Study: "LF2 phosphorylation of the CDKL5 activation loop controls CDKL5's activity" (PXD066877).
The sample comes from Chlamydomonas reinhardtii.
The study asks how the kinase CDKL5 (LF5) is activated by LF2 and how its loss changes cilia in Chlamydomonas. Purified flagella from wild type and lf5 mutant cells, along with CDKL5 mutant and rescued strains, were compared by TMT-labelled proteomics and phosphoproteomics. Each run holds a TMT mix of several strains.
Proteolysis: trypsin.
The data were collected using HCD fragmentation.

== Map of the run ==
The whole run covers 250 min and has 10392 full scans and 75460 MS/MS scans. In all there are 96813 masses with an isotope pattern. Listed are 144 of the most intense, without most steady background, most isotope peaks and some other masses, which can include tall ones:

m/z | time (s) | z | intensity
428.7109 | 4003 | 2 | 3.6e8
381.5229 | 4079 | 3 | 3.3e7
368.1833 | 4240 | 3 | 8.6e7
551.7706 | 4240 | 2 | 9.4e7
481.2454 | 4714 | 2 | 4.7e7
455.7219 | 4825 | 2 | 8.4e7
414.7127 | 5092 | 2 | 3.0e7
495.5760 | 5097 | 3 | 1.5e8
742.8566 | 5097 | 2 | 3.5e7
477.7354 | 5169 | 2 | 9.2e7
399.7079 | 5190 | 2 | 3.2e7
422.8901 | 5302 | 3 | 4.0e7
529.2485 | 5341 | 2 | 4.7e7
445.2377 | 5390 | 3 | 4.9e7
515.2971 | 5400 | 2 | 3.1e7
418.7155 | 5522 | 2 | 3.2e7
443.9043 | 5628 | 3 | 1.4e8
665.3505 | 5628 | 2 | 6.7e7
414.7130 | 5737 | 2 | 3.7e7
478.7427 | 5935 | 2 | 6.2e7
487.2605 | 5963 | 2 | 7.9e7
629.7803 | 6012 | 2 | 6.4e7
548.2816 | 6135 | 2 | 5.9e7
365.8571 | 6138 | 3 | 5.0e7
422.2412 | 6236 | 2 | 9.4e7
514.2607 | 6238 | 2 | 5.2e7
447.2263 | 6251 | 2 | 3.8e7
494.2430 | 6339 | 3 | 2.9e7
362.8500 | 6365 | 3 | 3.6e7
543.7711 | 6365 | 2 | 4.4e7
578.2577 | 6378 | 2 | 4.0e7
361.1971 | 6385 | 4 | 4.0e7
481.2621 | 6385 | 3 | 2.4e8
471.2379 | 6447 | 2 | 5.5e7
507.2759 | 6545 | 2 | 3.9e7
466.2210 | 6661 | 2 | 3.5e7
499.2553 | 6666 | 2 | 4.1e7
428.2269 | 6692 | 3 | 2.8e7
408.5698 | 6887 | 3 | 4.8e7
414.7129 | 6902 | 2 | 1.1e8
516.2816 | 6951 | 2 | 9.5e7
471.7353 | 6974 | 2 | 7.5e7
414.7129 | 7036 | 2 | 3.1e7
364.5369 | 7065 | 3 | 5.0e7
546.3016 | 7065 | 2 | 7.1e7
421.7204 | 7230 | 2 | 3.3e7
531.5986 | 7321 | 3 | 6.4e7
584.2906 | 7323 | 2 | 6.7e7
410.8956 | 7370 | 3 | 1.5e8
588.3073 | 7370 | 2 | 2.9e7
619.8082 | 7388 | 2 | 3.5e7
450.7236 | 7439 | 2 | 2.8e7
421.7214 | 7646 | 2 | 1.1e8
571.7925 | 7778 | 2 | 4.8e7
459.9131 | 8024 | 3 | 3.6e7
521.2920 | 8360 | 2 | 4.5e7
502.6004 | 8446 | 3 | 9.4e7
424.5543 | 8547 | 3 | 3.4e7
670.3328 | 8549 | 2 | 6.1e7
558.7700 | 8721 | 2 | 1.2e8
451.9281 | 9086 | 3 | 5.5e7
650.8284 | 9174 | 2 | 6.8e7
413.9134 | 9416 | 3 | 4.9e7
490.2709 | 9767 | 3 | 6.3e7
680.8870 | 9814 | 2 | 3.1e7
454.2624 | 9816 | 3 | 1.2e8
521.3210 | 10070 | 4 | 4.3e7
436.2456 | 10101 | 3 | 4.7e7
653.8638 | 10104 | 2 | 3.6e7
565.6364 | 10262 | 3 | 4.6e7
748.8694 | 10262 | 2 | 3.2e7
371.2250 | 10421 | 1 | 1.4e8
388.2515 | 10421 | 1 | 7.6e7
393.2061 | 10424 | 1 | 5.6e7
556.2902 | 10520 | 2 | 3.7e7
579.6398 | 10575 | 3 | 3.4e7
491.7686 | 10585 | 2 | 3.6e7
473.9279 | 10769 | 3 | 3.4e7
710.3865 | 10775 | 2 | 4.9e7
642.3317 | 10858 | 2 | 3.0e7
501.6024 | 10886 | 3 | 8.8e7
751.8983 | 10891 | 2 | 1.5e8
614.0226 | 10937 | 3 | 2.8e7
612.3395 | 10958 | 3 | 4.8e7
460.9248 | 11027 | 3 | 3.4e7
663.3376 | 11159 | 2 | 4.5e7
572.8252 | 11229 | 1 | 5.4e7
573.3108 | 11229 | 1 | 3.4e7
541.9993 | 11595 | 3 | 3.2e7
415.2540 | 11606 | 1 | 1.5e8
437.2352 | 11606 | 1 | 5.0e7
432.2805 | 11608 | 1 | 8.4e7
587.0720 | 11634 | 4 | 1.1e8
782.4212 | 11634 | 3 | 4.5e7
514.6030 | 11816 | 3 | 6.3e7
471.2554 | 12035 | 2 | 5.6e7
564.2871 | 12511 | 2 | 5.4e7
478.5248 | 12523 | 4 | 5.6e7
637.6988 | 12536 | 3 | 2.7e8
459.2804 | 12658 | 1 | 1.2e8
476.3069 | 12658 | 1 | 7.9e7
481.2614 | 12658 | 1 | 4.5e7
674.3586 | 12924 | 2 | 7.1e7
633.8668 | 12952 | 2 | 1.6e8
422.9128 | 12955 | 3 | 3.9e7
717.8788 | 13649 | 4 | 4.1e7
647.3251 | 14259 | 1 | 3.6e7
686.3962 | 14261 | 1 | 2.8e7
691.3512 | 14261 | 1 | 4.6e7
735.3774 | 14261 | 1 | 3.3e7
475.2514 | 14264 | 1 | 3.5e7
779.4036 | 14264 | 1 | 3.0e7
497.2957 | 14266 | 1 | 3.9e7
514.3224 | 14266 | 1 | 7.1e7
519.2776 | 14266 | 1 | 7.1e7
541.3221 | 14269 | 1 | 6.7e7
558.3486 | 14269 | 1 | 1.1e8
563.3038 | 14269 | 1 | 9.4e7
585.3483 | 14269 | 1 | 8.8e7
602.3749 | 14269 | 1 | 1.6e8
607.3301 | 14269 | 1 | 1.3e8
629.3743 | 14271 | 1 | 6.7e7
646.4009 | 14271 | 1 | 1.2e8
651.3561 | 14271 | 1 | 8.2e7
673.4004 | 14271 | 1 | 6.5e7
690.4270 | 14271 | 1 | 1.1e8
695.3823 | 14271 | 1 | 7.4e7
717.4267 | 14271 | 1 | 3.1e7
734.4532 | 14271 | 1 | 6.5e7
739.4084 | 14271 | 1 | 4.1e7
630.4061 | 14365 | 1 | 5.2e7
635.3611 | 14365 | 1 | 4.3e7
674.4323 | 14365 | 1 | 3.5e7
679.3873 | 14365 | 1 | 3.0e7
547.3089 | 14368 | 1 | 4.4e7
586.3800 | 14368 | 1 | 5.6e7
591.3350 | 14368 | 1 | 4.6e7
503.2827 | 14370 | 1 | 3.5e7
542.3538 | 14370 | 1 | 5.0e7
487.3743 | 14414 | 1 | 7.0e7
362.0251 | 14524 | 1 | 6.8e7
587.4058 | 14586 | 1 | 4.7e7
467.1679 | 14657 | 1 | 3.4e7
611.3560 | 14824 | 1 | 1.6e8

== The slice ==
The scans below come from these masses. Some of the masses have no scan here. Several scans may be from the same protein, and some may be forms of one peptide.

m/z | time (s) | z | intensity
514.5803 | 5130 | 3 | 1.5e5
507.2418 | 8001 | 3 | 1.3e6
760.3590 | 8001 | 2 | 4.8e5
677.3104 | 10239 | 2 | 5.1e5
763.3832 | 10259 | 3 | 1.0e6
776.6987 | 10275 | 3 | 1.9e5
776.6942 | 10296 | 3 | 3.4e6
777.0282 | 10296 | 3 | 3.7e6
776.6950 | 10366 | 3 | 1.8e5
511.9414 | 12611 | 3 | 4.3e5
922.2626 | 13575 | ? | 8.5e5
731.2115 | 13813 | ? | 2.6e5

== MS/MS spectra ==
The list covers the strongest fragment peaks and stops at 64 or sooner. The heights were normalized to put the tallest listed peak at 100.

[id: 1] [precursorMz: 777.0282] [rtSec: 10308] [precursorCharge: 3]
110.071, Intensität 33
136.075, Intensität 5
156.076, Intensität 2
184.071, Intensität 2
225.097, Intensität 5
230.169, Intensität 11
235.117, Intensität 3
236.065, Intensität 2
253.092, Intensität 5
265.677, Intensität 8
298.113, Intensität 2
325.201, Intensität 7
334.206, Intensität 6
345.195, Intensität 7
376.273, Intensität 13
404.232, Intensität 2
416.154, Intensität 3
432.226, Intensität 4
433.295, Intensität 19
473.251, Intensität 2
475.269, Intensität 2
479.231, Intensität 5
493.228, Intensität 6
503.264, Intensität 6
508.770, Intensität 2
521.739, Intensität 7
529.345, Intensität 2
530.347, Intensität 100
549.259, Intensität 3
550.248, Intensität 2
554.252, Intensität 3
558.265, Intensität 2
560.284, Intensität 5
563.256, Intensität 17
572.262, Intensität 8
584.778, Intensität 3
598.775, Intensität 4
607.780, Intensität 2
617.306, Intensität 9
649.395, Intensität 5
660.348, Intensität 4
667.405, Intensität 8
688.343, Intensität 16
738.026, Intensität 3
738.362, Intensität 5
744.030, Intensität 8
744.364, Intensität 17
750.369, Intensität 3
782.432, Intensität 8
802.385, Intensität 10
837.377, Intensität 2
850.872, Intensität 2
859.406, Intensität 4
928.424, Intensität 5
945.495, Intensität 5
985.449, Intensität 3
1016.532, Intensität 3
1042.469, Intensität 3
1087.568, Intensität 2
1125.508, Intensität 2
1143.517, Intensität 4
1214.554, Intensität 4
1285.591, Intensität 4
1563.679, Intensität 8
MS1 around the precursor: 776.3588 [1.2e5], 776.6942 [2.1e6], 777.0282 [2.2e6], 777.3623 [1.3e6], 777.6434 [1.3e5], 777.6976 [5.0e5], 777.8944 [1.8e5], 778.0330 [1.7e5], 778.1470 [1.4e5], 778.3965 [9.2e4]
Likeliest peptide: [+229.1629]-DSAGGAGGGS[+79.9663]GGTAAYDHPGK[+229.1629] with an M+1 precursor (confidence 99%)
Protein: Uncharacterized protein (CHLRE_16g658900v5, A0A2K3CTE7)
Peak assignments: imm H = 110.071, imm Y = 136.075, int DH-CO = 225.097, cleaved tag = 230.169, int HP = 235.117, int DH = 253.092, y3^2 = 265.677, y4^2 = 334.206, b1 = 345.195, y1 = 376.273, a2 = 404.232, int YDH = 416.154, b2 = 432.226, y2 = 433.295, y6^2 = 473.251, a3 = 475.269, b3 = 503.264, y7^2 = 508.770, y3 = 530.347, b4 = 560.284, b5 = 617.306, y4-H2O = 649.395, a6 = 660.348, y4 = 667.405, b6 = 688.343, precursor-H3PO4^3 = 744.030, precursor-H3PO4^3+i = 744.364, y5 = 782.432, b8 = 802.385, b18-H3PO4^2 = 850.872, b9 = 859.406, b10-H3PO4 = 928.424, y6 = 945.495, b11-H3PO4 = 985.449, y7 = 1016.532, b12-H3PO4 = 1042.469, y8 = 1087.568, b13-H3PO4 = 1143.517, b14-H3PO4 = 1214.554, b15-H3PO4 = 1285.591, b17-H3PO4 = 1563.679

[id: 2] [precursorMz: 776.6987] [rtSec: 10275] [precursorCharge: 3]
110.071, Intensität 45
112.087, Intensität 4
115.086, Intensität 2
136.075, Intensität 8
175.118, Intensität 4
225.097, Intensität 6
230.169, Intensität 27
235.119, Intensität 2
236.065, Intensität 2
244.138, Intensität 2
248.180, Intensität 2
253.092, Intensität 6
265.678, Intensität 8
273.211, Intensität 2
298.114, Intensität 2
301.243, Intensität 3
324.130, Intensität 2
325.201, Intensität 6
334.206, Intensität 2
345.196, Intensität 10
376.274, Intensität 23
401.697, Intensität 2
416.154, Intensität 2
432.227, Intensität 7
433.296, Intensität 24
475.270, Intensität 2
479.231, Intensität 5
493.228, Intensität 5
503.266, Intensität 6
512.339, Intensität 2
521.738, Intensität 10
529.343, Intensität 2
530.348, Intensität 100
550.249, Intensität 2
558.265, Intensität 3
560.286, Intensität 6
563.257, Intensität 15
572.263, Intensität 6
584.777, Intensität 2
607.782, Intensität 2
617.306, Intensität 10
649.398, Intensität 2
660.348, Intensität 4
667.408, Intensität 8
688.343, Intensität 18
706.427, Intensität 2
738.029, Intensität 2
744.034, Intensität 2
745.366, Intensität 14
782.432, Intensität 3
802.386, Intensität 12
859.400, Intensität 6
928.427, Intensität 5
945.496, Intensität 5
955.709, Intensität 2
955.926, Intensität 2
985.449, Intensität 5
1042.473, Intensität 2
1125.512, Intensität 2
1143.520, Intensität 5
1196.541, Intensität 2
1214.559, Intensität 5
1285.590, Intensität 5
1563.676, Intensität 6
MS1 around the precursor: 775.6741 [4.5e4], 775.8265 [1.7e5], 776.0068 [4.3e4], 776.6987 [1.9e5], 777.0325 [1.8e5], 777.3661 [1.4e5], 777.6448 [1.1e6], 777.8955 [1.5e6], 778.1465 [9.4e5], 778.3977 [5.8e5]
Likeliest peptide: [+229.1629]-DSAGGAGGGS[+79.9663]GGTAAYDHPGK[+229.1629] (confidence 90%)
Protein: Uncharacterized protein (CHLRE_16g658900v5, A0A2K3CTE7)
Peak assignments: imm H = 110.071, imm Y = 136.075, int DH-CO = 225.097, cleaved tag = 230.169, int HP = 235.119, int DH = 253.092, y3^2 = 265.678, y4^2 = 334.206, b1 = 345.196, y1 = 376.274, int YDH = 416.154, b2 = 432.227, y2 = 433.296, a3 = 475.270, b3 = 503.266, y3-H2O = 512.339, y3 = 530.348, b4 = 560.286, b5 = 617.306, y4-H2O = 649.398, a6 = 660.348, y4 = 667.408, b6 = 688.343, precursor-H3PO4^3 = 744.034, b7 = 745.366, y5 = 782.432, b8 = 802.386, b9 = 859.400, b10-H3PO4 = 928.427, y6 = 945.496, b11-H3PO4 = 985.449, b12-H3PO4 = 1042.473, b13-H3PO4 = 1143.520, b14-H3PO4 = 1214.559, b15-H3PO4 = 1285.590, b17-H3PO4 = 1563.676

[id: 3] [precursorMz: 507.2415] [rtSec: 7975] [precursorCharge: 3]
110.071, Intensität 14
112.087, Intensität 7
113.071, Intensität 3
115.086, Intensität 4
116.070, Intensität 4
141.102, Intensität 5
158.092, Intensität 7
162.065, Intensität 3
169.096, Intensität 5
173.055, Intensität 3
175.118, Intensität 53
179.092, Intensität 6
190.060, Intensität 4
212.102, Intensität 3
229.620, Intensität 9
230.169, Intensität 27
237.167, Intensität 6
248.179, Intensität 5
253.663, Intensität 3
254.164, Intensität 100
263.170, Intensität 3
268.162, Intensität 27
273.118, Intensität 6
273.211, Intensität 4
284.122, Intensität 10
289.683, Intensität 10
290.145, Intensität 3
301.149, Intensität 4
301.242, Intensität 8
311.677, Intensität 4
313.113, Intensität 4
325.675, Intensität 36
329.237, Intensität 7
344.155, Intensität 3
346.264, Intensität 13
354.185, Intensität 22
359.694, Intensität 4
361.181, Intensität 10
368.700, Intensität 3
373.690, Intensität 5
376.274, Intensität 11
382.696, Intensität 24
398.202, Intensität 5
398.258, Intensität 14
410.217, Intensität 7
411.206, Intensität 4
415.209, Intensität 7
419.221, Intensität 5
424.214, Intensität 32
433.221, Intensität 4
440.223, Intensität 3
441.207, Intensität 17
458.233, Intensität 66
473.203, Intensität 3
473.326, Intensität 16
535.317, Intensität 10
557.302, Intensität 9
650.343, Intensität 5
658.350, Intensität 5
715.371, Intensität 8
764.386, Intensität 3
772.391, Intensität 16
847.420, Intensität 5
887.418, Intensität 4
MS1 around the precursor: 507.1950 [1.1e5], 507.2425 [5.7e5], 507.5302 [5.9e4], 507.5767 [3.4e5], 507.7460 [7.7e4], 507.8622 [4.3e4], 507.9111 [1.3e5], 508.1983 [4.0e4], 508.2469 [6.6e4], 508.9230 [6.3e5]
Likeliest peptide: [+229.1629]-VS[+79.9663]HDGGTVPADR (confidence 99%)
Protein: Uncharacterized protein (CHLRE_16g658900v5, A0A2K3CTE7)
Peak assignments: imm H = 110.071, imm R-NH3 = 112.087, int PA-CO = 141.102, y1-NH3 = 158.092, int PA = 169.096, int DG = 173.055, y1 = 175.118, y4^2 = 229.620, cleaved tag = 230.169, b3-H3PO4^2 = 268.162, y2-NH3 = 273.118, int PAD = 284.122, y2 = 290.145, a1 = 301.242, b4-H3PO4^2 = 325.675, b1 = 329.237, y3-NH3 = 344.155, b5-H3PO4^2 = 354.185, y3 = 361.181, b6-H3PO4^2 = 382.696, b2-H3PO4 = 398.258, b7-H3PO4^2 = 433.221, y4-H2O = 440.223, y4-NH3 = 441.207, y4 = 458.233, b7-H2O^2 = 473.203, b3-H3PO4 = 535.317, y5 = 557.302, b4-H3PO4 = 650.343, y6 = 658.350, y7 = 715.371, b6-H3PO4 = 764.386, y8 = 772.391, y9 = 887.418

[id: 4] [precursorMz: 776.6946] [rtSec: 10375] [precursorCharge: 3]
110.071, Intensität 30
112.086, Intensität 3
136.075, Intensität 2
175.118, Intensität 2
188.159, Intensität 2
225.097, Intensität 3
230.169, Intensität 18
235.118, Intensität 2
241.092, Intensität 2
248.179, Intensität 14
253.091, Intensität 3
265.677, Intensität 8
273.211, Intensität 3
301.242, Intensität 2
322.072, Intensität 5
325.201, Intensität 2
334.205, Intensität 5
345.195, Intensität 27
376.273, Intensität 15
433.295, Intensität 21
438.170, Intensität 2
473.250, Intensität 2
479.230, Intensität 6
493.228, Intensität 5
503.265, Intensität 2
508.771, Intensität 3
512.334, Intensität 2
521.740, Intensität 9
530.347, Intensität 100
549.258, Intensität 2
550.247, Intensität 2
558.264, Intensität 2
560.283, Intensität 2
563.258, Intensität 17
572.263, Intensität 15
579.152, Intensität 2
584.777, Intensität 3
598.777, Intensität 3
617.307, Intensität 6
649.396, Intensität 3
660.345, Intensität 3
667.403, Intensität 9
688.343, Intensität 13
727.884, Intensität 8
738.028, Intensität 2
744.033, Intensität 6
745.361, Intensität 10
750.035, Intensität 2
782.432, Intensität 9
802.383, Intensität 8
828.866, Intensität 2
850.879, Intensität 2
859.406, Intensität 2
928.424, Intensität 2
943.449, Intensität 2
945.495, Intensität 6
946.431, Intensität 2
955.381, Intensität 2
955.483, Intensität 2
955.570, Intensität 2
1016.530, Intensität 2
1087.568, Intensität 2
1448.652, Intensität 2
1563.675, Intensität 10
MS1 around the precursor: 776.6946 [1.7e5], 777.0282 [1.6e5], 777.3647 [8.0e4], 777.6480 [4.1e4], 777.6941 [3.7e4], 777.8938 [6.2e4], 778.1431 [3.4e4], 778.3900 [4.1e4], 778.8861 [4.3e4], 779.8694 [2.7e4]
The same precursor as scan 2, but 2 min later. Recurring here: that scan's y1, y2, y3, y3^2, y4, y4^2, y5 and y6.
Likeliest peptide: [+229.1629]-DSAGGAGGGS[+79.9663]GGTAAYDHPGK[+229.1629] (confidence 85%) or [+229.1629]-DSAGGAGGGSGGT[+79.9663]AAYDHPGK[+229.1629] (confidence 10%)
Localization is not certain.
Protein: Uncharacterized protein (CHLRE_16g658900v5, A0A2K3CTE7)
Peak assignments (first sequence): imm H = 110.071, imm Y = 136.075, int DH-CO = 225.097, cleaved tag = 230.169, int HP = 235.118, int DH = 253.091, y3^2 = 265.677, y4^2 = 334.205, b1 = 345.195, y1 = 376.273, y2 = 433.295, y6^2 = 473.250, b3 = 503.265, y7^2 = 508.771, y3-H2O = 512.334, y3 = 530.347, b4 = 560.283, b5 = 617.307, y4-H2O = 649.396, a6 = 660.345, y4 = 667.403, b6 = 688.343, precursor-H3PO4^3 = 744.033, b7 = 745.361, y5 = 782.432, b8 = 802.383, b18-H3PO4^2 = 850.879, b9 = 859.406, b10-H3PO4 = 928.424, y20-H3PO4^2 = 943.449, y6 = 945.495, y7 = 1016.530, y8 = 1087.568, b16-H3PO4 = 1448.652, b17-H3PO4 = 1563.675

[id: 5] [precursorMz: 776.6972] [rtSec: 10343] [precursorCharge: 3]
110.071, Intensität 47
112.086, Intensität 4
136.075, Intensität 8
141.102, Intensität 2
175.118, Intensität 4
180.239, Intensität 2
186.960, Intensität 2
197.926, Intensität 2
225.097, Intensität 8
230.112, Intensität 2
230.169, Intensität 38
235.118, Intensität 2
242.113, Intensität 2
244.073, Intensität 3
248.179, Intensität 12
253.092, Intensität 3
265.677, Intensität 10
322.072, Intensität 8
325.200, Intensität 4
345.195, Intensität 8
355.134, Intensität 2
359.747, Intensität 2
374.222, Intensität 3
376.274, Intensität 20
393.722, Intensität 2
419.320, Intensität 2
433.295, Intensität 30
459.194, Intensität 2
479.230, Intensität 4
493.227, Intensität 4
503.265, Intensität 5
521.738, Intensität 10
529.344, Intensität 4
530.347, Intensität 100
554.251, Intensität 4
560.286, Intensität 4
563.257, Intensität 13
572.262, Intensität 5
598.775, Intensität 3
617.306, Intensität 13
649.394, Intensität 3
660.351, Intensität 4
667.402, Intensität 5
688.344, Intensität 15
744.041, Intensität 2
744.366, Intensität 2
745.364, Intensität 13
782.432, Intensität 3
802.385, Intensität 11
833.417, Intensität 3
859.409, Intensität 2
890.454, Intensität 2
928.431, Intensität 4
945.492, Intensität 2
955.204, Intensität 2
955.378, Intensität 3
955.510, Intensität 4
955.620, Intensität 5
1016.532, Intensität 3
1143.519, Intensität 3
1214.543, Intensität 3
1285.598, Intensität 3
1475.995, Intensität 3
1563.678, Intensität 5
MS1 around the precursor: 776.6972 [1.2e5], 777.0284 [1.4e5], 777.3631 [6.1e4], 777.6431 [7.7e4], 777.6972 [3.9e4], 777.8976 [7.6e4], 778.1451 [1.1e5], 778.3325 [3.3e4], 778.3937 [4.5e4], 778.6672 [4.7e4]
The same precursor as scan 2. The peaks in common include scan 2's b9, y1, y2, y3, y3^2, y4, y5 and y6.
Likeliest peptide: [+229.1629]-DSAGGAGGGS[+79.9663]GGTAAYDHPGK[+229.1629] (confidence 95%)
Protein: Uncharacterized protein (CHLRE_16g658900v5, A0A2K3CTE7)
Peak assignments: imm H = 110.071, imm Y = 136.075, int DH-CO = 225.097, int GTA = 230.112, cleaved tag = 230.169, int HP = 235.118, int DH = 253.092, y3^2 = 265.677, b1 = 345.195, y1 = 376.274, y2 = 433.295, b3 = 503.265, y3 = 530.347, b4 = 560.286, b5 = 617.306, y4-H2O = 649.394, a6 = 660.351, y4 = 667.402, b6 = 688.344, b7 = 745.364, y5 = 782.432, b8 = 802.385, b9 = 859.409, b10-H3PO4 = 928.431, y6 = 945.492, y7 = 1016.532, b13-H3PO4 = 1143.519, b14-H3PO4 = 1214.543, b15-H3PO4 = 1285.598, b17-H3PO4 = 1563.678

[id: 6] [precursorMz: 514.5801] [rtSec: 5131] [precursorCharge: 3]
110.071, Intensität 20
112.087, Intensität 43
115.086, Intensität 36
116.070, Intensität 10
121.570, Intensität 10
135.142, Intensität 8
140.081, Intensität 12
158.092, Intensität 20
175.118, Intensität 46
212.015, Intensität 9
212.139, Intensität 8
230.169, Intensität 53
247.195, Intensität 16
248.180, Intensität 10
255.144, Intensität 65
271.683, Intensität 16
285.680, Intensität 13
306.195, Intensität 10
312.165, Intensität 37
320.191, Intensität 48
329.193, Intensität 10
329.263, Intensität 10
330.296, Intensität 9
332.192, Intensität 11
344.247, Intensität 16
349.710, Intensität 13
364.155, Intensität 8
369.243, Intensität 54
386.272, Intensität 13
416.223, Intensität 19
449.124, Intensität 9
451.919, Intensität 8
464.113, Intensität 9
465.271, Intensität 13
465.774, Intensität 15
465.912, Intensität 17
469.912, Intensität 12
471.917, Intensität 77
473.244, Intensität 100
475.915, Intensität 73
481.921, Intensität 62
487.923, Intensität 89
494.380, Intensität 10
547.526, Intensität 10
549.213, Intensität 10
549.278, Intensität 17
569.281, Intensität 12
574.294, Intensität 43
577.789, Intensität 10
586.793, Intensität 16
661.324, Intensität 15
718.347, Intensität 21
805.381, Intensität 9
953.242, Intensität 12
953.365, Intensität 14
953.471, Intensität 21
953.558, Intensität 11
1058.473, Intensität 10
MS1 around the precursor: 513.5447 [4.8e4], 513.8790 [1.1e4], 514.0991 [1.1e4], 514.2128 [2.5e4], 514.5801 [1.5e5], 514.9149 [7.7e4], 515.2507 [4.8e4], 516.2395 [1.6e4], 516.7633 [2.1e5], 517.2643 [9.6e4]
Likeliest peptide: [+229.1629]-RPSS[+79.9663]SGSTGSGPR (confidence 95%)
Protein: Uncharacterized protein (CHLRE_13g589750v5, A0A2K3D102)
Peak assignments: imm R-NH3 = 112.087, y1-NH3 = 158.092, y1 = 175.118, cleaved tag = 230.169, y2-NH3 = 255.144, b3^2 = 285.680, y3-NH3 = 312.165, b4-H3PO4^2 = 320.191, y3 = 329.193, b1 = 386.272, y4 = 416.223, y5 = 473.244, precursor-H3PO4^3 = 481.921, y6 = 574.294, b11-H3PO4^2 = 586.793, y7 = 661.324, y8 = 718.347, y9 = 805.381, y12-H3PO4 = 1058.473

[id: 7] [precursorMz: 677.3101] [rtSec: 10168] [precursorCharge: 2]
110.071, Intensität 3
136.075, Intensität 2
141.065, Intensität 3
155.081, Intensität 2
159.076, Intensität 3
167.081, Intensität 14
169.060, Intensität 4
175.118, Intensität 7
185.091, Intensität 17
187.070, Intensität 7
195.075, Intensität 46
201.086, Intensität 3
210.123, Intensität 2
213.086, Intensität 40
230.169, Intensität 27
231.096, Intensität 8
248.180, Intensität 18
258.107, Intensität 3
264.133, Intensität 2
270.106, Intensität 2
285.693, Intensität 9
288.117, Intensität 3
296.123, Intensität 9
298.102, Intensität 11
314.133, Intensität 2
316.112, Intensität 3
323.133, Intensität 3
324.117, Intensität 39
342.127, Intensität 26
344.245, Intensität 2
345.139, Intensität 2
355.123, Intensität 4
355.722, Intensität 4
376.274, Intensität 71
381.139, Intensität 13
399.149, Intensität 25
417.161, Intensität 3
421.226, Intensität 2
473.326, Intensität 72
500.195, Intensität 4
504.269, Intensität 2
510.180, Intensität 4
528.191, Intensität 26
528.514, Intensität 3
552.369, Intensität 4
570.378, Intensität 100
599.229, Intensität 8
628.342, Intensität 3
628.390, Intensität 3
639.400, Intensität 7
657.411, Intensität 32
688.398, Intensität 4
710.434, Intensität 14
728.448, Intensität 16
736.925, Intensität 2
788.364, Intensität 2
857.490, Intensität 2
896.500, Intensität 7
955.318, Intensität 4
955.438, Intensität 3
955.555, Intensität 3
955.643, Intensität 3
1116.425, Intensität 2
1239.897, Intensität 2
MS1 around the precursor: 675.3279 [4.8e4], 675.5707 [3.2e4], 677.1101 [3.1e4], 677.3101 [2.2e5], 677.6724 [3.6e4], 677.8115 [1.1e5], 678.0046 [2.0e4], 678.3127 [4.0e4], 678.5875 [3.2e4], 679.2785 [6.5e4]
Likeliest peptide: [+42.0106]-ST[+79.9663]EGEASPPK[+229.1629] (confidence 80%) or [+42.0106]-S[+79.9663]TEGEASPPK[+229.1629] (confidence 15%)
Localization is not certain.
Protein: Uncharacterized protein (CHLRE_16g658900v5, A0A2K3CTE7)
Peak assignments (first sequence): int AS-H2O = 141.065, int AS = 159.076, int SP-H2O = 167.081, int EG-H2O = 169.060, int SP = 185.091, int EG = 187.070, int EA = 201.086, b2-H3PO4 = 213.086, cleaved tag = 230.169, int GEA = 258.107, int EAS-H2O = 270.106, int EAS = 288.117, int EGE-H2O = 298.102, int EGE = 316.112, b3-H3PO4 = 342.127, int GEAS = 345.139, y5-H2O^2 = 355.722, y1 = 376.274, b4-H3PO4 = 399.149, y2 = 473.326, b5-H3PO4 = 528.191, y3-H2O = 552.369, y3 = 570.378, b6-H3PO4 = 599.229, y4-H2O = 639.400, y4 = 657.411, y5-H2O = 710.434, y5 = 728.448, y6 = 857.490, y7-H2O = 896.500

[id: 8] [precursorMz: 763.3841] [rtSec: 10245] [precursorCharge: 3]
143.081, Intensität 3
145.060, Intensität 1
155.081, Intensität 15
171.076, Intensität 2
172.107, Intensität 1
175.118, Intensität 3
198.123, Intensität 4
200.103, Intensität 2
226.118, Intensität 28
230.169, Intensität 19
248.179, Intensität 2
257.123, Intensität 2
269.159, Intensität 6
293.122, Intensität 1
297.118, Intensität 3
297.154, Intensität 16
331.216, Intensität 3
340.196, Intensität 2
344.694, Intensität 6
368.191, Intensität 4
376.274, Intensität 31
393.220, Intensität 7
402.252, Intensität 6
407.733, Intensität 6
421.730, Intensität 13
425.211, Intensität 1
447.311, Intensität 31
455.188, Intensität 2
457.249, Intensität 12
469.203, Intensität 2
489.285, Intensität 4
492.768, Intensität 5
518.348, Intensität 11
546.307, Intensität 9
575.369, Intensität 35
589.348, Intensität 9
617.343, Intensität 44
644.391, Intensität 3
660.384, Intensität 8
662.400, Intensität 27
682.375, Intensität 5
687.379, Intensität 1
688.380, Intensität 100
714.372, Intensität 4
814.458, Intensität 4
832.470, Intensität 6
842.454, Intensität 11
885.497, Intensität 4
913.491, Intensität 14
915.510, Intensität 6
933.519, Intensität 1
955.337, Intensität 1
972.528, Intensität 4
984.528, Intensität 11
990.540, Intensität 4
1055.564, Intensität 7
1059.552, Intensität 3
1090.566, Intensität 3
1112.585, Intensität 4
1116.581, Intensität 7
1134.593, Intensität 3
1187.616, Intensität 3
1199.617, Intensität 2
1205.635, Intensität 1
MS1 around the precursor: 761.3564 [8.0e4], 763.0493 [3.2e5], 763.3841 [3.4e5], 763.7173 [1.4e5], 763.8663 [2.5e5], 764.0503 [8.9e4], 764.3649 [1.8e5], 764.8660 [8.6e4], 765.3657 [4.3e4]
Likeliest peptide: [+229.1629]-TASGAAPGAAAGSGTS[+79.9663]TSGAAK[+229.1629] with an M+1 precursor (confidence 65%) or [+229.1629]-TASGAAPGAAAGSGTST[+79.9663]SGAAK[+229.1629] with an M+1 precursor (confidence 20%) or [+229.1629]-TASGAAPGAAAGSGT[+79.9663]STSGAAK[+229.1629] with an M+1 precursor (confidence 10%)
Localization is not certain.
Protein: Uncharacterized protein (CHLRE_16g658900v5, A0A2K3CTE7)
Peak assignments (first sequence): int AA = 143.081, int SG = 145.060, int PG = 155.081, int GAA = 200.103, int APG = 226.118, cleaved tag = 230.169, int GAAP = 297.154, b1 = 331.216, int PGAAA = 368.191, y1 = 376.274, b2 = 402.252, int PGAAAG = 425.211, y2 = 447.311, b3 = 489.285, y3 = 518.348, b4 = 546.307, y4 = 575.369, a5 = 589.348, b5 = 617.343, y5-H2O = 644.391, a6 = 660.384, y5 = 662.400, b6 = 688.380, a8 = 814.458, y7-H3PO4 = 832.470, b8 = 842.454, a9 = 885.497, b9 = 913.491, y8-H3PO4 = 933.519, b10 = 984.528, y9-H3PO4 = 990.540, b11 = 1055.564, b12 = 1112.585, y11-H3PO4 = 1134.593, b13 = 1199.617, y12-H3PO4 = 1205.635

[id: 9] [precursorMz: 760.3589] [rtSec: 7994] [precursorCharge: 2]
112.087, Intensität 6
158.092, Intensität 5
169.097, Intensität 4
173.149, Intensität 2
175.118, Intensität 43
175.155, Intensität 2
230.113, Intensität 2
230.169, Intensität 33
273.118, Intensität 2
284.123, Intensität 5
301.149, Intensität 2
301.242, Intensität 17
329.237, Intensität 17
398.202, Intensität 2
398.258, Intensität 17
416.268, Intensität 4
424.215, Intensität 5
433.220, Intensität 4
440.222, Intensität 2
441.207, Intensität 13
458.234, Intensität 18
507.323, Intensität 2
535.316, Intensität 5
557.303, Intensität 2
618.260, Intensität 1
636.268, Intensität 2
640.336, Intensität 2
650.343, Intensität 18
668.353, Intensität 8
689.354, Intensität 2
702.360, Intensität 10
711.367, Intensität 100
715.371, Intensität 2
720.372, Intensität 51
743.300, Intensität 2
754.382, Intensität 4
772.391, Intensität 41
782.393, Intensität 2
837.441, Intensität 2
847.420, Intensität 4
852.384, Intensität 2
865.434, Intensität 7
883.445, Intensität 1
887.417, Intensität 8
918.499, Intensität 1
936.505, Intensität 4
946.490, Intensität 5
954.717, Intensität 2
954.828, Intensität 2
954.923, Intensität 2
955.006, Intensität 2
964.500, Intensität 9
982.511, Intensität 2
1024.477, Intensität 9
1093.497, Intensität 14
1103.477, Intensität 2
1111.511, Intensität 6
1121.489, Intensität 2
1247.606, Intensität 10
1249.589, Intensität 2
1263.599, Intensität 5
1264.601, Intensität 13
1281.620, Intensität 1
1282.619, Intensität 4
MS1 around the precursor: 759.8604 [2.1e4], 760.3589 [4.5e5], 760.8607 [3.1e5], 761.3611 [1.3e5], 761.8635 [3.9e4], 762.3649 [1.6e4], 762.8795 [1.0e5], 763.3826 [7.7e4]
Same neutral mass as scan 3, at another charge and at about the same time. The peaks in common include scan 3's b1, y1, y4, y5, y7, y8 and y9.
Likeliest peptide: [+229.1629]-VS[+79.9663]HDGGTVPADR (confidence 99%)
Protein: Uncharacterized protein (CHLRE_16g658900v5, A0A2K3CTE7)
Peak assignments: imm R-NH3 = 112.087, y1-NH3 = 158.092, int PA = 169.097, y1 = 175.118, cleaved tag = 230.169, y2-NH3 = 273.118, int PAD = 284.123, a1 = 301.242, b1 = 329.237, b2-H3PO4 = 398.258, b7-H3PO4^2 = 433.220, y4-H2O = 440.222, y4-NH3 = 441.207, y4 = 458.234, b3-H3PO4 = 535.316, y5 = 557.303, y6-H2O = 640.336, b4-H3PO4 = 650.343, precursor-H3PO4^2 = 711.367, y7 = 715.371, y8-H2O = 754.382, y8 = 772.391, b7-H3PO4 = 865.434, y9 = 887.417, b8-H3PO4 = 964.500, y10 = 1024.477, y11-H3PO4 = 1093.497, b11-H3PO4 = 1247.606

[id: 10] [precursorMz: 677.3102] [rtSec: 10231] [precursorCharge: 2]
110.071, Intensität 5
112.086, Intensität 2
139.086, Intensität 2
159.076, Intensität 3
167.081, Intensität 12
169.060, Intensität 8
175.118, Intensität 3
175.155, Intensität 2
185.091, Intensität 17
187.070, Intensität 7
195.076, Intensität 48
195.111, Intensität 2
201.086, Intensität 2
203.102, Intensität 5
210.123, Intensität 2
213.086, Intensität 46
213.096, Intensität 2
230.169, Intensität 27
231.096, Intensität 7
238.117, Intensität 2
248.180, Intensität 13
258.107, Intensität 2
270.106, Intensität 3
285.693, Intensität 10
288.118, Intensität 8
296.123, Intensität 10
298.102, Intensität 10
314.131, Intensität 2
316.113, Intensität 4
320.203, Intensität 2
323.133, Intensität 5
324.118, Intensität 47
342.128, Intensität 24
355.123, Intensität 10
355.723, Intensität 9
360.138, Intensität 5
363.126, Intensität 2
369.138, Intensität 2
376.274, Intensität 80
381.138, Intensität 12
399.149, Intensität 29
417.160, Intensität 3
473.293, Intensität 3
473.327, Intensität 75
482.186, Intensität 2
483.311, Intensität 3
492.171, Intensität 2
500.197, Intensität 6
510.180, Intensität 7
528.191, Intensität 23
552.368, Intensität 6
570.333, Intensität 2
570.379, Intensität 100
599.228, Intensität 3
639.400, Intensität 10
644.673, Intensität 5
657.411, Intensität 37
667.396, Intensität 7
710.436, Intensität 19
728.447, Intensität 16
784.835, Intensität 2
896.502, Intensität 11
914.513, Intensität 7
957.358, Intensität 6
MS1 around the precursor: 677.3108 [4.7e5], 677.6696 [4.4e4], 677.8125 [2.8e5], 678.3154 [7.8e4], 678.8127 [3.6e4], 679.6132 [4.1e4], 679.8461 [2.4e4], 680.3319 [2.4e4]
Likeliest peptide: [+42.0106]-STEGEAS[+79.9663]PPK[+229.1629] (confidence 70%) or [+42.0106]-ST[+79.9663]EGEASPPK[+229.1629] (confidence 25%) or [+42.0106]-S[+79.9663]TEGEASPPK[+229.1629] (confidence 5%)
Localization is not certain.
Protein: Uncharacterized protein (CHLRE_16g658900v5, A0A2K3CTE7)
Peak assignments (first sequence): int EG-CO = 159.076, int EG-H2O = 169.060, int EG = 187.070, int PP = 195.111, int EA = 201.086, a2 = 203.102, b2-H2O = 213.086, cleaved tag = 230.169, b2 = 231.096, int GEA = 258.107, int TEG-H2O = 270.106, int TEG = 288.118, int EGE-H2O = 298.102, int EGE = 316.113, b3-H2O = 342.128, y5-H3PO4^2 = 355.723, b3 = 360.138, y1 = 376.274, b4-H2O = 399.149, b4 = 417.160, y2 = 473.327, b5-H2O = 528.191, y3-H2O = 552.368, y3 = 570.379, b6-H2O = 599.228, y4-H3PO4 = 639.400, y5-H3PO4 = 710.436, y7-H3PO4 = 896.502

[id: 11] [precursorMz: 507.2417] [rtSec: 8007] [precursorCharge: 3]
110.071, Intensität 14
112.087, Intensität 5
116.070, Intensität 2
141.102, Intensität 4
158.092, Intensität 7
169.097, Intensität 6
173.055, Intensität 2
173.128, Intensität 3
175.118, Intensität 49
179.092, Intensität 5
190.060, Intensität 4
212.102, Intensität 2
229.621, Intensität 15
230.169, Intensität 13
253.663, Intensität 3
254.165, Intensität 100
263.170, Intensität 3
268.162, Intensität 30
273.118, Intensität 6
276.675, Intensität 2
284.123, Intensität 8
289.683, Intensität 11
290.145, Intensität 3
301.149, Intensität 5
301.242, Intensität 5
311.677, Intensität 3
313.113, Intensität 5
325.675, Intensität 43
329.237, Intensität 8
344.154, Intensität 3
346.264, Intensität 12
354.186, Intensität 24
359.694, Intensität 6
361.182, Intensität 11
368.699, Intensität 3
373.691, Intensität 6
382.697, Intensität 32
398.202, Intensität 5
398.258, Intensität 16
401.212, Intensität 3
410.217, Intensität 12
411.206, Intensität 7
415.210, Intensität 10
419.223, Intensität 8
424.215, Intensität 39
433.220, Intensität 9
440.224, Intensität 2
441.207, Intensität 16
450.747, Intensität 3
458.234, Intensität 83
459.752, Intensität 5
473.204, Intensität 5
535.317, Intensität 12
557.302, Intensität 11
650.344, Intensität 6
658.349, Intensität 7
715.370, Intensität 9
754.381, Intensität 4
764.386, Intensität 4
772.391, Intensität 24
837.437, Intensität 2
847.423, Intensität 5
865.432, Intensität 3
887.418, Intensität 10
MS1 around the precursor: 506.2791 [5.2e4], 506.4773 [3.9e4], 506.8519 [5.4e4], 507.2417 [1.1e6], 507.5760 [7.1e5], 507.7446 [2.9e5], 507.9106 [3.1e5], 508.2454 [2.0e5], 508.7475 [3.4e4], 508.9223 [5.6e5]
The same neutral mass as scan 9, in a different charge state and at about the same time. Recurring here: scan 9's b1, y1, y4, y5, y7, y8 and y9.
Likeliest peptide: [+229.1629]-VS[+79.9663]HDGGTVPADR (confidence 99%)
Protein: Uncharacterized protein (CHLRE_16g658900v5, A0A2K3CTE7)
Peak assignments: imm H = 110.071, imm R-NH3 = 112.087, int PA-CO = 141.102, y1-NH3 = 158.092, int PA = 169.097, int DG = 173.055, y1 = 175.118, y4^2 = 229.621, cleaved tag = 230.169, b3-H3PO4^2 = 268.162, y2-NH3 = 273.118, int PAD = 284.123, y2 = 290.145, a1 = 301.242, b4-H3PO4^2 = 325.675, b1 = 329.237, y3-NH3 = 344.154, b5-H3PO4^2 = 354.186, y3 = 361.182, b6-H3PO4^2 = 382.697, b2-H3PO4 = 398.258, b7-H3PO4^2 = 433.220, y4-H2O = 440.224, y4-NH3 = 441.207, y4 = 458.234, b7-H2O^2 = 473.204, b3-H3PO4 = 535.317, y5 = 557.302, b4-H3PO4 = 650.344, y6 = 658.349, y7 = 715.370, y8-H2O = 754.381, b6-H3PO4 = 764.386, y8 = 772.391, b7-H3PO4 = 865.432, y9 = 887.418

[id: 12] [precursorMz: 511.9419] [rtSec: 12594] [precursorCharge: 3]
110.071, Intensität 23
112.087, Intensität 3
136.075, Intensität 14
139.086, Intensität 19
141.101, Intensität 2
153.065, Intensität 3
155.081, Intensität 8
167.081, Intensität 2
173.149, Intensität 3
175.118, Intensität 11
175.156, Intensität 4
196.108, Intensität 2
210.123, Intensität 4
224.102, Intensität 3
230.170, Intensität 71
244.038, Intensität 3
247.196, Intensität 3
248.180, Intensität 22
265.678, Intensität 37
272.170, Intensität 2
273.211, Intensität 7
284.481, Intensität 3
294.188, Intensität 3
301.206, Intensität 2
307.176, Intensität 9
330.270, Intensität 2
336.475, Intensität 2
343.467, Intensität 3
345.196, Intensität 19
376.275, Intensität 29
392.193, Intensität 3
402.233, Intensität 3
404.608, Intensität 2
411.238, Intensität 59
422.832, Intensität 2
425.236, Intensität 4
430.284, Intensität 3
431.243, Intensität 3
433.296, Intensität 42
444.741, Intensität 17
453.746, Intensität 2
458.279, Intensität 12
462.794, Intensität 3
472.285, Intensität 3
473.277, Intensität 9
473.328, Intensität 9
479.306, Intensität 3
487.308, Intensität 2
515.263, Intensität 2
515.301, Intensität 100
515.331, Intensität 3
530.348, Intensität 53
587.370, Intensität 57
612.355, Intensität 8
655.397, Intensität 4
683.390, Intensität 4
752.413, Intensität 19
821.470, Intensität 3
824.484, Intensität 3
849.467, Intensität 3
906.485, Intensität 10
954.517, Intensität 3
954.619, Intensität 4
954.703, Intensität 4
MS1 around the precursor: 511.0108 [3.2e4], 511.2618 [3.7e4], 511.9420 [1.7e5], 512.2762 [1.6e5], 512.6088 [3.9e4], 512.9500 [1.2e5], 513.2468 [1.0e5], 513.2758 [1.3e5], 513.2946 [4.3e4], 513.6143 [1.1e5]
Likeliest peptide: [+229.1629]-DLGPAS[+79.9663]PGPGK[+229.1629] (confidence 99%)
Protein: Uncharacterized protein (CHLRE_16g658900v5, A0A2K3CTE7)
Peak assignments: int GP = 155.081, cleaved tag = 230.170, y3^2 = 265.678, y4^2 = 294.188, b1 = 345.196, y1 = 376.275, a2 = 430.284, y2 = 433.296, b2 = 458.279, a3 = 487.308, b3 = 515.301, y3 = 530.348, y4 = 587.370, b4 = 612.355, a5 = 655.397, b5 = 683.390, b6-H3PO4 = 752.413, y7-H3PO4 = 824.484, b7-H3PO4 = 849.467, b8-H3PO4 = 906.485

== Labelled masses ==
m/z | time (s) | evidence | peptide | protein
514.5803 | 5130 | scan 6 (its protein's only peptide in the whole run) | [+229.1629]-RPSS[+79.9663]SGSTGSGPR | Uncharacterized protein (A0A2K3D102) (rests on one peptide)
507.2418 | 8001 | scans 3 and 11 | [+229.1629]-VS[+79.9663]HDGGTVPADR | Uncharacterized protein (A0A2K3CTE7)
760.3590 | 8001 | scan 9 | [+229.1629]-VS[+79.9663]HDGGTVPADR | Uncharacterized protein (A0A2K3CTE7)
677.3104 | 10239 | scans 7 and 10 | [+42.0106]-ST[+79.9663]EGEASPPK[+229.1629] (site uncertain) | Uncharacterized protein (A0A2K3CTE7)
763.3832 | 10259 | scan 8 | [+229.1629]-TASGAAPGAAAGSGTS[+79.9663]TSGAAK[+229.1629] with an M+1 precursor (site uncertain) | Uncharacterized protein (A0A2K3CTE7)
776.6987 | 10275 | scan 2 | [+229.1629]-DSAGGAGGGS[+79.9663]GGTAAYDHPGK[+229.1629] | Uncharacterized protein (A0A2K3CTE7)
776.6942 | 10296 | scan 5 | [+229.1629]-DSAGGAGGGS[+79.9663]GGTAAYDHPGK[+229.1629] | Uncharacterized protein (A0A2K3CTE7)
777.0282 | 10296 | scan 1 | [+229.1629]-DSAGGAGGGS[+79.9663]GGTAAYDHPGK[+229.1629] with an M+1 precursor | Uncharacterized protein (A0A2K3CTE7)
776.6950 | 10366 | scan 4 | [+229.1629]-DSAGGAGGGS[+79.9663]GGTAAYDHPGK[+229.1629] (site uncertain) | Uncharacterized protein (A0A2K3CTE7)
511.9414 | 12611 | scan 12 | [+229.1629]-DLGPAS[+79.9663]PGPGK[+229.1629] | Uncharacterized protein (A0A2K3CTE7)
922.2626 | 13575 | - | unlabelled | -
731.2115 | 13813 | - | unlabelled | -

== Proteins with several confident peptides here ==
- Scans 1, 2, 3, 4, 5, 7, 8, 9, 10, 11 and 12: 5 peptides of Uncharacterized protein (CHLRE_16g658900v5, A0A2K3CTE7). These scans cover residues 2-11, 589-621, 931-942 and 1185-1205 of its 2068 residues.